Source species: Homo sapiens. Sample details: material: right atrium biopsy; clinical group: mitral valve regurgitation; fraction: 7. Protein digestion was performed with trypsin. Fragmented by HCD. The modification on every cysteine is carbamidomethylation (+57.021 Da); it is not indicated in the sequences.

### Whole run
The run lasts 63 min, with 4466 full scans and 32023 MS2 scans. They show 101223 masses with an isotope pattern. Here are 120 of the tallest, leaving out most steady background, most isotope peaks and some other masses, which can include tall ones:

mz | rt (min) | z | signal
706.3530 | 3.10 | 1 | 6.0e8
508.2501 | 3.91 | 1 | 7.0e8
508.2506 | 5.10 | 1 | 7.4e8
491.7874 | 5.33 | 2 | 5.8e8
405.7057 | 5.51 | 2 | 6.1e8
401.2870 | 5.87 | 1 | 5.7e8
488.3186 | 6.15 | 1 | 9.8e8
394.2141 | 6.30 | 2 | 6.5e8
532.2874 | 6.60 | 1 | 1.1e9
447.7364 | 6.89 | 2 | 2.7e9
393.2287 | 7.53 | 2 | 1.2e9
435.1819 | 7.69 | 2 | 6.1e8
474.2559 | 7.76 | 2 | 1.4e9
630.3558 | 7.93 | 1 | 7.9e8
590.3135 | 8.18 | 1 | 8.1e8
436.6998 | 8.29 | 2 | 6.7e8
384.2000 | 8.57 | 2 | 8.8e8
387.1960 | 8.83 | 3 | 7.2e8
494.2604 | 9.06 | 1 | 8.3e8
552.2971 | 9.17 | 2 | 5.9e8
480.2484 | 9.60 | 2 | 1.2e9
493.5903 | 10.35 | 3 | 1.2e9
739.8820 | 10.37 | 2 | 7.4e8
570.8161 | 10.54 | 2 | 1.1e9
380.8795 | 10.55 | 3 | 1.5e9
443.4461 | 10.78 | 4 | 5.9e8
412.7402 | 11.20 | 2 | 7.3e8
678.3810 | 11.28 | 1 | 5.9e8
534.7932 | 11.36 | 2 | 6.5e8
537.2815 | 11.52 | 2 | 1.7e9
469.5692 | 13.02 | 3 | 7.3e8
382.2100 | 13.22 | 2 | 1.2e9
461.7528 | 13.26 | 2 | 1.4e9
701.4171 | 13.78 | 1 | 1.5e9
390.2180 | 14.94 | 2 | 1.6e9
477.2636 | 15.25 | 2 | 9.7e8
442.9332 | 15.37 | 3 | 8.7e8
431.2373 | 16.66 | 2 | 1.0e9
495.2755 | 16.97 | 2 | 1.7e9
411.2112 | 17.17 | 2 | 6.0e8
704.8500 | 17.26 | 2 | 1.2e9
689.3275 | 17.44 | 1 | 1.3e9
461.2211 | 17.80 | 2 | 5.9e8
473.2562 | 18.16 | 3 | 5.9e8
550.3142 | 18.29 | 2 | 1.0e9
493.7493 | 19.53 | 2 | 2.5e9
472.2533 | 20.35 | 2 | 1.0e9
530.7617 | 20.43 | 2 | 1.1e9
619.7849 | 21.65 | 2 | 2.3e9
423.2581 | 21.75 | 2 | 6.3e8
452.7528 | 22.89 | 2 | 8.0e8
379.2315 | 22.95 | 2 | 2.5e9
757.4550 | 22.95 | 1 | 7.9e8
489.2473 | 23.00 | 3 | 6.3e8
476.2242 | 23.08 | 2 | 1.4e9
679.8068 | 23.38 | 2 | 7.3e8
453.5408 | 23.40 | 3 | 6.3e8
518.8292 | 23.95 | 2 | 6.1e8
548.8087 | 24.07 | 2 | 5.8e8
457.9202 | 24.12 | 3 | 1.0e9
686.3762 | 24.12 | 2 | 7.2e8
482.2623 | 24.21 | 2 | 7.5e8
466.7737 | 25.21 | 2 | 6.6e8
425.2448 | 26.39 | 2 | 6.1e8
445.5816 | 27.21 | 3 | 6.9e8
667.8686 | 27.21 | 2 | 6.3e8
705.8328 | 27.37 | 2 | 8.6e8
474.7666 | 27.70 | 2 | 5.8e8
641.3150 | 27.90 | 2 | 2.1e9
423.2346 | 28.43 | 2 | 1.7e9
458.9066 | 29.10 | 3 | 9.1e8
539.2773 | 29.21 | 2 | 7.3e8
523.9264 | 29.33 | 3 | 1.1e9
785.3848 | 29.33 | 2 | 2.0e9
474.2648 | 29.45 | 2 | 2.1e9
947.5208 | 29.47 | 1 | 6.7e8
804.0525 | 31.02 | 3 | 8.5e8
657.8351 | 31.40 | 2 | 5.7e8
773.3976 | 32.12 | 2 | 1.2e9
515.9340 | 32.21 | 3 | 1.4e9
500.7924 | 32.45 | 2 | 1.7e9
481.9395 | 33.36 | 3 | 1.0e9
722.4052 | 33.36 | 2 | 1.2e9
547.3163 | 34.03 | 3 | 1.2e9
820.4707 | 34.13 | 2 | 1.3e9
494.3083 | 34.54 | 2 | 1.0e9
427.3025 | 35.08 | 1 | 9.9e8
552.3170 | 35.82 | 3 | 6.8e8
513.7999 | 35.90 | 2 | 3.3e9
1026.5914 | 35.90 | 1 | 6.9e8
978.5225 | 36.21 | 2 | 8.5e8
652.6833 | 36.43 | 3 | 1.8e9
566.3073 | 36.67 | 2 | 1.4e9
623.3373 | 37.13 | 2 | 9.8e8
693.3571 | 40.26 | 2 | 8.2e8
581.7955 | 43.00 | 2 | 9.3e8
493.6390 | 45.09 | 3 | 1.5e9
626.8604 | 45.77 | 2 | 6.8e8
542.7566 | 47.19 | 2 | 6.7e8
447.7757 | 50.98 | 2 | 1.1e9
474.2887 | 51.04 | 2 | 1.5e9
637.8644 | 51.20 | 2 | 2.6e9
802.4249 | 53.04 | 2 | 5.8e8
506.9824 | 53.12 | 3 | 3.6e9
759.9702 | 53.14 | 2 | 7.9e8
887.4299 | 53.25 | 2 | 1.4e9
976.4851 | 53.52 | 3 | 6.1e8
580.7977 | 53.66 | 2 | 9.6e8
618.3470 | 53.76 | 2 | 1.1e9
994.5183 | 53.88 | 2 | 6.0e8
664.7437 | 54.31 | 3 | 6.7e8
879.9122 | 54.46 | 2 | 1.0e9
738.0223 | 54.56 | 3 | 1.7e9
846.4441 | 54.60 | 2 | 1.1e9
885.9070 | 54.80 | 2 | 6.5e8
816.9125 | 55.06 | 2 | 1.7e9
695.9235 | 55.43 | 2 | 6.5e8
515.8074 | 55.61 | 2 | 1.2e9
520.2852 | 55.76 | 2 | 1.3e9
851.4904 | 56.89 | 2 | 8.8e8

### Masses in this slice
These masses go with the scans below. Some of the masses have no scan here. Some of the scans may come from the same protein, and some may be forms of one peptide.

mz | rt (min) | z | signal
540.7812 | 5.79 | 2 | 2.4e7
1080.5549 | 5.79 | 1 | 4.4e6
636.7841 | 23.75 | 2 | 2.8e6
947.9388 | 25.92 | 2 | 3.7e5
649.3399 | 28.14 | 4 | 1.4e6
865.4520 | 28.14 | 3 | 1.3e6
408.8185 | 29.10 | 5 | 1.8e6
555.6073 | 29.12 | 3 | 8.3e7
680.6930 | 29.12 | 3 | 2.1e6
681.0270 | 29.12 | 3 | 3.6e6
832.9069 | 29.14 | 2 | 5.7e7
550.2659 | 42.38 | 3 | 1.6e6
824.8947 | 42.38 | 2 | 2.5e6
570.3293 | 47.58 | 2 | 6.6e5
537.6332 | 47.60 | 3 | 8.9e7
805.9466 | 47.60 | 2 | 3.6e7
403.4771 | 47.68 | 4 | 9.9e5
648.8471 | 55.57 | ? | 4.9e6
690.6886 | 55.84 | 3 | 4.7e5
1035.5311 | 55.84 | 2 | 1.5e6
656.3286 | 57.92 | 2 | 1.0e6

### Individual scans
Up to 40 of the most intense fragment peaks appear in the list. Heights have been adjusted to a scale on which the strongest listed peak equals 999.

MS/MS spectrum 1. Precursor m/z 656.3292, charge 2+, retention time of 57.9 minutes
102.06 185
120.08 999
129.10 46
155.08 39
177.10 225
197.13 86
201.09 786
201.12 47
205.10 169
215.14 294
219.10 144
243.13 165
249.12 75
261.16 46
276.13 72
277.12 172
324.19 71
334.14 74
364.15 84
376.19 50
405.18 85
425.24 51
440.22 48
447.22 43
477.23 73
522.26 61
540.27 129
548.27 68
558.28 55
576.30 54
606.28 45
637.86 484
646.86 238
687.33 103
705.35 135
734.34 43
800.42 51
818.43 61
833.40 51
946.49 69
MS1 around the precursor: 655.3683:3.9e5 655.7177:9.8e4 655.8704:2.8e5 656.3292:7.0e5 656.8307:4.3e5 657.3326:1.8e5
Ion assignments: immonium F = 120.08 | y2-H2O = 201.09 | a2 = 215.14 | int(GF-CO) = 177.10 | a1 = 102.06 | int(FE) = 277.12 | int(GF) = 205.10 | b2 = 243.13 | y2 = 219.10 | b6 = 705.35 | b5-H2O = 540.27 | b6-H2O = 687.33 | y4-H2O = 405.18 | int(TN[Deamidated]F) = 364.15 | int(FE-CO) = 249.12 | int(GFE) = 334.14 | int(TN[Deamidated]FL) = 477.23 | int(AGF) = 276.13 | b3-H2O = 324.19 | b9 = 946.49 | b7 = 818.43 | b5 = 558.28 | b7-H2O = 800.42 | b4-H2O = 425.24 | int(N[Deamidated]FL) = 376.19 | int(VT) = 201.12 | int(FL) = 261.16 | int(N[Deamidated]FLA) = 447.22
Proposed sequence: EIVTN[Deamidated]FLAGFEA (confidence 99%)
From: ATP synthase F(1) complex subunit alpha, mitochondrial (ATP5F1A, P25705)

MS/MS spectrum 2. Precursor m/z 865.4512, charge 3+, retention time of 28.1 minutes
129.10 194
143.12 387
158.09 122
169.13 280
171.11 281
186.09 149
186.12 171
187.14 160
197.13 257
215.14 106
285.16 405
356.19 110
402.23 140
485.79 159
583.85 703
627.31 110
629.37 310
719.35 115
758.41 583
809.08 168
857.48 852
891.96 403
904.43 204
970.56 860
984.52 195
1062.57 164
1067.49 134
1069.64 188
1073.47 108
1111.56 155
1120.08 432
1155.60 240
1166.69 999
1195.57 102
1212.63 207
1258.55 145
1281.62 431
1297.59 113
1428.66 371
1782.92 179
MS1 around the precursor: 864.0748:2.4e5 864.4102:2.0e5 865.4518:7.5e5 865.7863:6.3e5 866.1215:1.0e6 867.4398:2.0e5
Ion assignments: y11 = 1166.69 | y9 = 970.56 | y8 = 857.48 | y11++ = 583.85 | y7 = 758.41 | y22++ = 1120.08 | b3 = 285.16 | y17++ = 891.96 | a2 = 143.12 | b15 = 1428.66 | y6 = 629.37 | b2 = 171.11 | int(PV-CO) = 169.13 | int(PV) = 197.13 | y23++ = 1155.60 | y24++ = 1212.63 | y19++ = 984.52 | y1-H2O = 129.10 | y10 = 1069.64 | y17 = 1782.92 | int(GK) = 186.12 | y21++ = 1062.57 | y9++ = 485.79 | int(NA) = 186.09 | y4 = 402.23 | int(NA-CO) = 158.09 | b7 = 627.31 | b4 = 356.19 | b13-NH3 = 1195.57
Proposed sequence: AVNAN[Deamidated]GVGKPSDTSEPVLVEARPGTK (confidence 99%)
From: Myomesin-2 (MYOM2, P54296)

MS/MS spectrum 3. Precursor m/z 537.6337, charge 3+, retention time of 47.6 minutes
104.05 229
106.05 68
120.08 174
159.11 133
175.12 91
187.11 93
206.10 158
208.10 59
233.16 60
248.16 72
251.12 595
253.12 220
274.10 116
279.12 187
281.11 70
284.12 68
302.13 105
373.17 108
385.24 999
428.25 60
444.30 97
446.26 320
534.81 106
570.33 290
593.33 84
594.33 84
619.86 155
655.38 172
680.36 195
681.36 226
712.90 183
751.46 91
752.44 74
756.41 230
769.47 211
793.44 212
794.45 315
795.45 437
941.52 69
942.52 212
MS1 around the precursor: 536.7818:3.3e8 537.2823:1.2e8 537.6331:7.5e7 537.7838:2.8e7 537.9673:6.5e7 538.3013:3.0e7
Ion assignments: y6++ = 385.24 | y10++ = 570.33 | y14++ = 756.41 | y6 = 769.47 | y13++ = 712.90 | y12++ = 655.38 | y11++ = 619.86 | a2 = 159.11 | int(SDA) = 274.10 | b4 = 373.17 | y9++ = 534.81 | b3 = 302.13 | y3 = 444.30 | b2 = 187.11 | y6-H2O = 751.46 | y1 = 175.12 | y6-NH3 = 752.44 | b3-H2O = 284.12
Proposed sequence: VSDAVAALDPLDLRR (confidence 99%)
From: Myomesin-2 (MYOM2, P54296)
Likely interfering peptide: MFLSFPTTK (2+), giving y2 = 248.16 | b2 = 279.12 | y4 = 446.26 | y5 = 593.33 | y6 = 680.36 | y7 = 793.44

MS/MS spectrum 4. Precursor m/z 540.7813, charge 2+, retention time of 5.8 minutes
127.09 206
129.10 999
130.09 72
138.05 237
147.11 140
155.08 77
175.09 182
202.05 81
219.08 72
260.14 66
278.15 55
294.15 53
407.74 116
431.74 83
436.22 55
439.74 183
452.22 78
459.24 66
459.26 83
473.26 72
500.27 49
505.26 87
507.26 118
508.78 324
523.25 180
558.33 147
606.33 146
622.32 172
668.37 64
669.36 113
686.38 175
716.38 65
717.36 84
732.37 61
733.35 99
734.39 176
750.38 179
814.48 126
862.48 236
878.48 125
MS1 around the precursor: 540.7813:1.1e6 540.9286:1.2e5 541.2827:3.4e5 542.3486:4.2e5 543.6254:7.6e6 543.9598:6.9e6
Ion assignments: y1-H2O = 129.10 | precursor-CH4SO++ = 508.78 | y8 = 862.48 | y7 = 734.39 | y6 = 606.33 | y1 = 147.11 | y5 = 507.26 | y9++ = 505.26 | y7-NH3 = 717.36 | y8++ = 431.74 | b2-CH4SO = 155.08 | y1-NH3 = 130.09 | b2 = 219.08 | y9-CH4SO++ = 473.26 | y2-H2O = 260.14 | y7-H2O = 716.38 | y4 = 436.22 | y2 = 278.15
Proposed sequence: AM[Oxidation]KQVAGTMK (confidence 90%) or AMKQVAGTM[Oxidation]K (confidence 10%)
Positional isomers that this scan does not fully resolve.
From: ATP synthase F(1) complex subunit alpha, mitochondrial (ATP5F1A, P25705)

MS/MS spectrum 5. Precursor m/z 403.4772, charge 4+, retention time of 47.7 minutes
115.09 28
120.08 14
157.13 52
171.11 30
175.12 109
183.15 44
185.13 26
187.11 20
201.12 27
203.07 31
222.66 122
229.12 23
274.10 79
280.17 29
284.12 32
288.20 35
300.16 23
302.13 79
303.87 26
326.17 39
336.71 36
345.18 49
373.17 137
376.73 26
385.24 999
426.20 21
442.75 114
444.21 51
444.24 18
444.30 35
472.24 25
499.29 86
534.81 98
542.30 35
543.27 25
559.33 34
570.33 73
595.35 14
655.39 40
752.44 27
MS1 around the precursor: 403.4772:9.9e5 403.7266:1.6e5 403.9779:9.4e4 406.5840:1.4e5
Same neutral mass as scan 3, at another charge and at about the same time. The peaks in common include scan 3's b3, b4, y1, y3, y6++, y9++, y10++ and y12++.
Ion assignments: y6++ = 385.24 | b4 = 373.17 | y3++ = 222.66 | y7++ = 442.75 | y1 = 175.12 | y9++ = 534.81 | y8++ = 499.29 | b3 = 302.13 | int(SDA) = 274.10 | y10++ = 570.33 | int(AL-CO) = 157.13 | a4 = 345.18 | y12++ = 655.39 | int(LDP) = 326.17 | y5++ = 336.71 | y4-NH3 = 542.30 | y3 = 444.30 | y4 = 559.33 | b3-H2O = 284.12 | int(SD) = 203.07 | int(AV) = 171.11 | y4++ = 280.17 | int(LD-CO) = 201.12 | y6-NH3 = 752.44 | y6-NH3++ = 376.73 | int(AL) = 185.13 | b6 = 543.27 | b5 = 472.24 | int(LD) = 229.12 | int(ALD) = 300.16 | b2 = 187.11 | a5 = 444.24 | int(PLDLR) = 595.35
Proposed sequence: VSDAVAALDPLDLRR (confidence 99%)
From: Myomesin-2 (MYOM2, P54296)

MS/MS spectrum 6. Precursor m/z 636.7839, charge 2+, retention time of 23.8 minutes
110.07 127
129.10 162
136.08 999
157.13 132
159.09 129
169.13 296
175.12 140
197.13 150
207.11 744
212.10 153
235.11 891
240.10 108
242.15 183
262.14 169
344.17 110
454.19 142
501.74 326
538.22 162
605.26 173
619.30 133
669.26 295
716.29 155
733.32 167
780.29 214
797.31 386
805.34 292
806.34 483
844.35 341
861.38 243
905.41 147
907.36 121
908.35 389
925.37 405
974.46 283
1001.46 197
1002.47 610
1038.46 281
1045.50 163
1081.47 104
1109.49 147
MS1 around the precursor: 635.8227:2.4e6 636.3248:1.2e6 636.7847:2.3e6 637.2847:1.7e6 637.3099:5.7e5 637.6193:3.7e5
Ion assignments: immonium Y = 136.08 | b2 = 235.11 | a2 = 207.11 | y7 = 925.37 | y7-NH3 = 908.35 | y6 = 797.31 | y5 = 669.26 | y8-CH4SO = 974.46 | y8 = 1038.46 | y7-CH4SO = 861.38 | y6-NH3 = 780.29 | int(IQ) = 242.15 | y5-CH4SO = 605.26 | y2 = 262.14 | y6-CH4SO = 733.32 | y9-CH4SO = 1045.50 | y4 = 538.22 | y1-H2O = 129.10 | y9 = 1109.49 | y7-H2O++ = 454.19 | y7-H2O = 907.36
Proposed sequence: YAIQQMM[Oxidation]EDK (confidence 95%)
From: Myomesin-2 (MYOM2, P54296)

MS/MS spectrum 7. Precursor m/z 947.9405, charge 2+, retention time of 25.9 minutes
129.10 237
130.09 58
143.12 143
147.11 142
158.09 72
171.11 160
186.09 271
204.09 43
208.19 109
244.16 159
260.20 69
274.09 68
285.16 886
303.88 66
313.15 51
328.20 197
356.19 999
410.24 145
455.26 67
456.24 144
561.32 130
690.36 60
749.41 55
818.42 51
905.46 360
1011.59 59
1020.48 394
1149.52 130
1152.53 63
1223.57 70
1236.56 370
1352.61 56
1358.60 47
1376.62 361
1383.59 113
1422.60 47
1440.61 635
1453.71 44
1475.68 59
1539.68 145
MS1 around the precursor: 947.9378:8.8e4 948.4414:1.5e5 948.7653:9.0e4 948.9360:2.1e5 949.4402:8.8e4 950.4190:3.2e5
Ion assignments: b4 = 356.19 | b3 = 285.16 | y13 = 1440.61 | y9 = 1020.48 | y11 = 1236.56 | y13-CH4SO = 1376.62 | y8 = 905.46 | int(NA) = 186.09 | y1-H2O = 129.10 | a4 = 328.20 | b2 = 171.11 | y14 = 1539.68 | a2 = 143.12 | y1 = 147.11 | y5 = 561.32 | y10 = 1149.52 | y12 = 1383.59 | int(NA-CO) = 158.09 | y2 = 260.20 | b5 = 455.26 | y6 = 690.36 | y14-CH4SO = 1475.68 | y1-NH3 = 130.09 | y7 = 818.42 | y13-H2O = 1422.60
Proposed sequence: AVNAVGM[Oxidation]SEN[Deamidated]SQESDVIK (confidence 99%)
From: Myomesin-2 (MYOM2, P54296)

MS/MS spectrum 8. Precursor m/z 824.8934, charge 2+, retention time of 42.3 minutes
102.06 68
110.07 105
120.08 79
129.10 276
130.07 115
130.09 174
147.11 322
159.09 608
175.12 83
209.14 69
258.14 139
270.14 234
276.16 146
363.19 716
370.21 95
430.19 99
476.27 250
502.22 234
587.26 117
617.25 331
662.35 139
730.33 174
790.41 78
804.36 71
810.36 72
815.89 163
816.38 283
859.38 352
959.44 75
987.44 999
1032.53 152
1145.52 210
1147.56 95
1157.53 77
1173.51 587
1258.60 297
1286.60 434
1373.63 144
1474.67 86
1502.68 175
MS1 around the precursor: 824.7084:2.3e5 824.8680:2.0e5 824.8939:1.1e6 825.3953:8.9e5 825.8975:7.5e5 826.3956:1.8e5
Ion assignments: b8 = 987.44 | y3 = 363.19 | immonium W = 159.09 | b9 = 1173.51 | b10 = 1286.60 | b7 = 859.38 | b5 = 617.25 | y1 = 147.11 | a10 = 1258.60 | precursor-NH3++ = 816.38 | y1-H2O = 129.10 | y4 = 476.27 | b4 = 502.22 | a9 = 1145.52 | b12 = 1502.68 | y1-NH3 = 130.09 | b6 = 730.33 | precursor-H2O++ = 815.89 | y8 = 1032.53 | y2 = 276.16 | b11 = 1373.63 | y5 = 662.35 | y2-H2O = 258.14 | b9++ = 587.26 | b7++ = 430.19 | y9 = 1147.56 | y12-H2O = 1474.67 | y6 = 790.41 | a8 = 959.44 | immonium E = 102.06
Proposed sequence: RETDDLEQWISEK (confidence 99%)
From: Spectrin beta chain, erythrocytic (SPTB, P11277)

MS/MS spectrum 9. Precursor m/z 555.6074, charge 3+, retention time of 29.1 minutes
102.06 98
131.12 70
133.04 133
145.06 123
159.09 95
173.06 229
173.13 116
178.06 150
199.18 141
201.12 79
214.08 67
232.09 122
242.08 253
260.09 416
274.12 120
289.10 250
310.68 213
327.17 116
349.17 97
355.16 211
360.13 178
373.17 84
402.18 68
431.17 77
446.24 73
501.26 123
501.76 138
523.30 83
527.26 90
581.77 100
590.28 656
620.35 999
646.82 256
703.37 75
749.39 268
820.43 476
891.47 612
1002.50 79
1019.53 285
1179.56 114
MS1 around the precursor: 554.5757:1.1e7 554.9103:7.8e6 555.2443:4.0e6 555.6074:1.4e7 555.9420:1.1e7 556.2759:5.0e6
Ion assignments: y5 = 620.35 | y10++ = 590.28 | y8 = 891.47 | y7 = 820.43 | b3 = 260.09 | y9 = 1019.53 | y6 = 749.39 | y11++ = 646.82 | b3-H2O = 242.08 | int(CQ) = 289.10 | b2 = 173.06 | y5++ = 310.68 | b4-H2O = 355.16 | int(CQA) = 360.13 | y9-NH3++ = 501.76 | immonium C(cam) = 133.04 | a2 = 145.06 | y9-H2O++ = 501.26 | a3 = 232.09 | int(IC) = 274.12 | int(SL-CO) = 173.13 | y10 = 1179.56 | y10-NH3++ = 581.77 | immonium E = 102.06 | b4 = 373.17 | y4 = 523.30 | int(SL) = 201.12 | y9-NH3 = 1002.50 | int(CQAA) = 431.17 | y12++ = 703.37 | y8++ = 446.24 | int(ICQ) = 402.18
Proposed sequence: DGSLICQAAEPGKYR (confidence 99%)
From: Myomesin-2 (MYOM2, P54296)

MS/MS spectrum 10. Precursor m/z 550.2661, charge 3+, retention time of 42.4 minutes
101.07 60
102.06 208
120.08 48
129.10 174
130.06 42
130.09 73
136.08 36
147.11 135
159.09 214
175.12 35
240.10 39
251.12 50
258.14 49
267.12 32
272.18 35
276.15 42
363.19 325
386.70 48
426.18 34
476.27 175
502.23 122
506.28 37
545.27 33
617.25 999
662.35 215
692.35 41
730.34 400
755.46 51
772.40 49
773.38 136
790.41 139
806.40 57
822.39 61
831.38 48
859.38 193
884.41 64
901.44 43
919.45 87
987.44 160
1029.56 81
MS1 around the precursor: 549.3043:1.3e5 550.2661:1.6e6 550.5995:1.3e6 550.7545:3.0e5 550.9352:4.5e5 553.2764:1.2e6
Same neutral mass as scan 8, at another charge and at about the same time. Recurring here: that scan's b7, b8, y1, y2, y3, y4, y5 and y6.
Ion assignments: b5 = 617.25 | b6 = 730.34 | y3 = 363.19 | y5 = 662.35 | immonium W = 159.09 | immonium E = 102.06 | b7 = 859.38 | y4 = 476.27 | y1-H2O = 129.10 | b8 = 987.44 | y6 = 790.41 | y6-NH3 = 773.38 | y1 = 147.11 | b4 = 502.23 | y7 = 919.45 | y1-NH3 = 130.09 | immonium Q = 101.07 | y6-H2O = 772.40 | y2-H2O = 258.14 | y6-H2O++ = 386.70 | a7 = 831.38 | y7-H2O = 901.44 | y2 = 276.15
Proposed sequence: RETDDLEQWISEK (confidence 99%)
From: Spectrin beta chain, erythrocytic (SPTB, P11277)

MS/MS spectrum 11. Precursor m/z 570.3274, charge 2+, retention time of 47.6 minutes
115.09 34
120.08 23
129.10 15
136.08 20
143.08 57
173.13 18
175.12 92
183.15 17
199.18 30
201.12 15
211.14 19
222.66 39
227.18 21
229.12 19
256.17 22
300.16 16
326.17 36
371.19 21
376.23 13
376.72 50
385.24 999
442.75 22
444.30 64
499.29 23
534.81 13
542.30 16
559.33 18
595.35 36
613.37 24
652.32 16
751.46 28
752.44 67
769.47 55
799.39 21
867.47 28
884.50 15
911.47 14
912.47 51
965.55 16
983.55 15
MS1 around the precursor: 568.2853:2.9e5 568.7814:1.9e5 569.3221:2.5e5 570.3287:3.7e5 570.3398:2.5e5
Compared with scan 3, the neutral mass is about 471.24 Da lighter. The two peak together, so the shorter may have broken off the longer in the ion source. Recurring here: scan 3's y1, y3, y6, y6++ and y9++.
Ion assignments: y6++ = 385.24 | y1 = 175.12 | y6-NH3 = 752.44 | y3 = 444.30 | b2 = 143.08 | y6 = 769.47 | y6-NH3++ = 376.72 | int(LDP) = 326.17 | int(PLDLR) = 595.35 | a2 = 115.09 | y6-H2O = 751.46 | y7-NH3 = 867.47 | y8++ = 499.29 | y7++ = 442.75 | b3 = 256.17 | b4 = 371.19 | int(LD) = 229.12 | int(PL) = 211.14 | y4 = 559.33 | int(PL-CO) = 183.15 | y4-NH3 = 542.30 | b9 = 965.55 | int(ALD) = 300.16 | int(LD-CO) = 201.12 | y7 = 884.50 | y6-H2O++ = 376.23 | y9++ = 534.81
Proposed sequence: AALDPLDLRR (confidence 90%)
From: Myomesin-2 (MYOM2, P54296)

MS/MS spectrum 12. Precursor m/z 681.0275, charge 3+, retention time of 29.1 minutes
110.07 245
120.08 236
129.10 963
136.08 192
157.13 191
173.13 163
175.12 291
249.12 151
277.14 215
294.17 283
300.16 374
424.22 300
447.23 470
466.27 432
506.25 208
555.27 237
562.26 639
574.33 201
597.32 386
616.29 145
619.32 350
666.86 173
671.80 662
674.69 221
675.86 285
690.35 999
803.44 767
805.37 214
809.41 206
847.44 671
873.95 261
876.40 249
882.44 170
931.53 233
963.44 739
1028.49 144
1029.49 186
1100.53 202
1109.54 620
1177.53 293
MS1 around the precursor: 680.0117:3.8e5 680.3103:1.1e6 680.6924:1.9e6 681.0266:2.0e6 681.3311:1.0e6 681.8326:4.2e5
Ion assignments: y6 = 690.35 | y7 = 803.44 | b7 = 847.44 | y5 = 562.26 | b9 = 1109.54 | y4 = 447.23 | y8++ = 466.27 | y10++ = 597.32 | b7++ = 424.22 | y1 = 175.12 | b11++ = 675.86 | b2 = 294.17 | y15++ = 873.95 | immonium H = 110.07 | b9++ = 555.27 | immonium F = 120.08 | y8 = 931.53 | precursor-H2O+++ = 674.69 | b2-NH3 = 277.14 | b4 = 506.25 | b11-H2O++ = 666.86
Proposed sequence: HRPDLIDFDKLKDSNAR via the M+1 peak (confidence 99%)
From: Spectrin beta chain, erythrocytic (SPTB, P11277)

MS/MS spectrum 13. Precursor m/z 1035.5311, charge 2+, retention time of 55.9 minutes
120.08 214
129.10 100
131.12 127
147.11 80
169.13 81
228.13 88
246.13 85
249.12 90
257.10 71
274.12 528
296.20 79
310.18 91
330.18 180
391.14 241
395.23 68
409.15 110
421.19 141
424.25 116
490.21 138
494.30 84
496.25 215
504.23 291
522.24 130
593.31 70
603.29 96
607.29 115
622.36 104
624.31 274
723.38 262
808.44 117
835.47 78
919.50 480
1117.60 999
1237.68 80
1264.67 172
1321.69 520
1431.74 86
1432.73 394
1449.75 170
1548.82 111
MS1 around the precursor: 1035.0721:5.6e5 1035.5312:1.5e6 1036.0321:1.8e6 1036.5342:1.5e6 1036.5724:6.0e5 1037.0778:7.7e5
Ion assignments: y9 = 1117.60 | b2 = 274.12 | y11 = 1321.69 | y7 = 919.50 | y12-NH3 = 1432.73 | b4-H2O = 504.23 | y4 = 624.31 | y5 = 723.38 | int(CFT-H2O) = 391.14 | y3 = 496.25 | immonium F = 120.08 | y10 = 1264.67 | y12 = 1449.75 | b3 = 421.19 | b4 = 522.24 | int(PVVQ) = 424.25 | y4-NH3 = 607.29 | y13 = 1548.82 | int(CFT) = 409.15 | int(PTPVVQ) = 622.36 | y1-H2O = 129.10 | b5-H2O = 603.29 | y2 = 310.18 | int(FT) = 249.12 | int(VQ) = 228.13 | y12-H2O = 1431.74 | a2 = 246.13 | int(PTPVV) = 494.30 | y1 = 147.11 | int(PVV) = 296.20 | int(PTPV) = 395.23
Proposed sequence: LCFTVQGFPTPVVQWYK (confidence 99%)
From: Myomesin-2 (MYOM2, P54296)

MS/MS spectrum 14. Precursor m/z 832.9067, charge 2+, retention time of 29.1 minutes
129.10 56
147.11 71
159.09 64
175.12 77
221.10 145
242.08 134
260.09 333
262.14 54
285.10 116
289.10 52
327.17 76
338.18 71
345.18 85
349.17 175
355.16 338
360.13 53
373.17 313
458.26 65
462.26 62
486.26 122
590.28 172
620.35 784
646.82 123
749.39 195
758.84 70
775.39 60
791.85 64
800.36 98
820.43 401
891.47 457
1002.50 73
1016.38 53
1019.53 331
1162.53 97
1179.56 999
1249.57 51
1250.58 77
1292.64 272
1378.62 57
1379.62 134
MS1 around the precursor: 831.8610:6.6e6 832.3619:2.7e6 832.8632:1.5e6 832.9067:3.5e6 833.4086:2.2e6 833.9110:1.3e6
Same neutral mass as scan 9, in a different charge state and at about the same time. The peaks in common include scan 9's y5, y6, y7, y8, y9, y10, y10++ and y11++.
Ion assignments: y10 = 1179.56 | y5 = 620.35 | y8 = 891.47 | y7 = 820.43 | b4-H2O = 355.16 | b3 = 260.09 | y9 = 1019.53 | b4 = 373.17 | y11 = 1292.64 | y6 = 749.39 | y10++ = 590.28 | b3-H2O = 242.08 | y11++ = 646.82 | b5 = 486.26 | y10-NH3 = 1162.53 | a4 = 345.18 | y1 = 175.12 | y9-NH3 = 1002.50 | y2 = 338.18 | a5 = 458.26 | y14++ = 775.39 | int(CQA) = 360.13 | int(CQ) = 289.10
Proposed sequence: DGSLICQAAEPGKYR (confidence 99%)
From: Myomesin-2 (MYOM2, P54296)

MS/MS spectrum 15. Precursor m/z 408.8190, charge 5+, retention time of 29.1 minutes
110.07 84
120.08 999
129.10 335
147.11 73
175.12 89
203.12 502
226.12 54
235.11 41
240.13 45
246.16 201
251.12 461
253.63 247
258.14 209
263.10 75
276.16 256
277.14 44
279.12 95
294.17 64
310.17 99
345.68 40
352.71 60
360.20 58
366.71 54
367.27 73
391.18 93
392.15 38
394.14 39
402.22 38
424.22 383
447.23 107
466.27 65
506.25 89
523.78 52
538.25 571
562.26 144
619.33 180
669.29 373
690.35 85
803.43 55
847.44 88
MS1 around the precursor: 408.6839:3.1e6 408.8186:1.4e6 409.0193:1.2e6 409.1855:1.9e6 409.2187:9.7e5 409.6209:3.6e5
Ion assignments: immonium F = 120.08 | b7++ = 424.22 | b2-H2O = 276.16 | b4++ = 253.63 | y2 = 246.16 | b5 = 619.33 | y5 = 562.26 | y4 = 447.23 | b5++ = 310.17 | b4 = 506.25 | y1 = 175.12 | b7 = 847.44 | y6 = 690.35 | immonium H = 110.07 | int(DF) = 263.10 | y8++ = 466.27 | b2 = 294.17 | y3 = 360.20 | y7 = 803.43 | b6++ = 366.71 | y9++ = 523.78 | b2-NH3 = 277.14 | int(DF-CO) = 235.11 | y6++ = 345.68 | y7++ = 402.22
Proposed sequence: HRPDLIDFDKLKDSNAR (confidence 99%)
From: Spectrin beta chain, erythrocytic (SPTB, P11277)

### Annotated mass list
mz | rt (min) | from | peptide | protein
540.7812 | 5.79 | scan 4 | AM[Oxidation]KQVAGTMK (site uncertain) | ATP5F1A
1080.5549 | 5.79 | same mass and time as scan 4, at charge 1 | AM[Oxidation]KQVAGTMK (site uncertain) | ATP5F1A
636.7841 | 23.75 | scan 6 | YAIQQMM[Oxidation]EDK | MYOM2
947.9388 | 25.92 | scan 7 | AVNAVGM[Oxidation]SEN[Deamidated]SQESDVIK | MYOM2
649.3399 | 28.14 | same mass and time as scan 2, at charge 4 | AVNAN[Deamidated]GVGKPSDTSEPVLVEARPGTK | MYOM2
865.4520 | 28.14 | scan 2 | AVNAN[Deamidated]GVGKPSDTSEPVLVEARPGTK | MYOM2
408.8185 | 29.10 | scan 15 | HRPDLIDFDKLKDSNAR | SPTB
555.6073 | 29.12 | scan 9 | DGSLICQAAEPGKYR | MYOM2
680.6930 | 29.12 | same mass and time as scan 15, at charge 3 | HRPDLIDFDKLKDSNAR | SPTB
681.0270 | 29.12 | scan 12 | HRPDLIDFDKLKDSNAR via the M+1 peak | SPTB
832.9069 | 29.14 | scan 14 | DGSLICQAAEPGKYR | MYOM2
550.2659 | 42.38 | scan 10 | RETDDLEQWISEK | SPTB
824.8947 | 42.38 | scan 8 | RETDDLEQWISEK | SPTB
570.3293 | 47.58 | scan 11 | AALDPLDLRR | MYOM2
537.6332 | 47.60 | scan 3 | VSDAVAALDPLDLRR | MYOM2
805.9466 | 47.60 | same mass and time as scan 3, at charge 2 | VSDAVAALDPLDLRR | MYOM2
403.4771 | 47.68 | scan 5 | VSDAVAALDPLDLRR | MYOM2
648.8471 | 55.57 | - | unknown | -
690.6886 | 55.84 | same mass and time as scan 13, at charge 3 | LCFTVQGFPTPVVQWYK | MYOM2
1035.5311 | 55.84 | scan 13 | LCFTVQGFPTPVVQWYK | MYOM2
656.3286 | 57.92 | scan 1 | EIVTN[Deamidated]FLAGFEA | ATP5F1A

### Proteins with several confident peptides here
- Scans 1 and 4: 2 peptides of ATP synthase F(1) complex subunit alpha, mitochondrial (ATP5F1A, P25705). These scans cover residues 425-434 and 542-553 of its 553 residues.
- Scans 2, 3, 5, 6, 7, 9, 11, 13 and 14: 7 peptides of Myomesin-2 (MYOM2, P54296). These scans cover residues 129-138, 173-204, 471-485, 686-703 and 889-914 of its 1465 residues.
- Scans 8, 10, 12 and 15: 2 peptides of Spectrin beta chain, erythrocytic (SPTB, P11277). These scans cover residues 215-231 and 1697-1709 of its 2137 residues.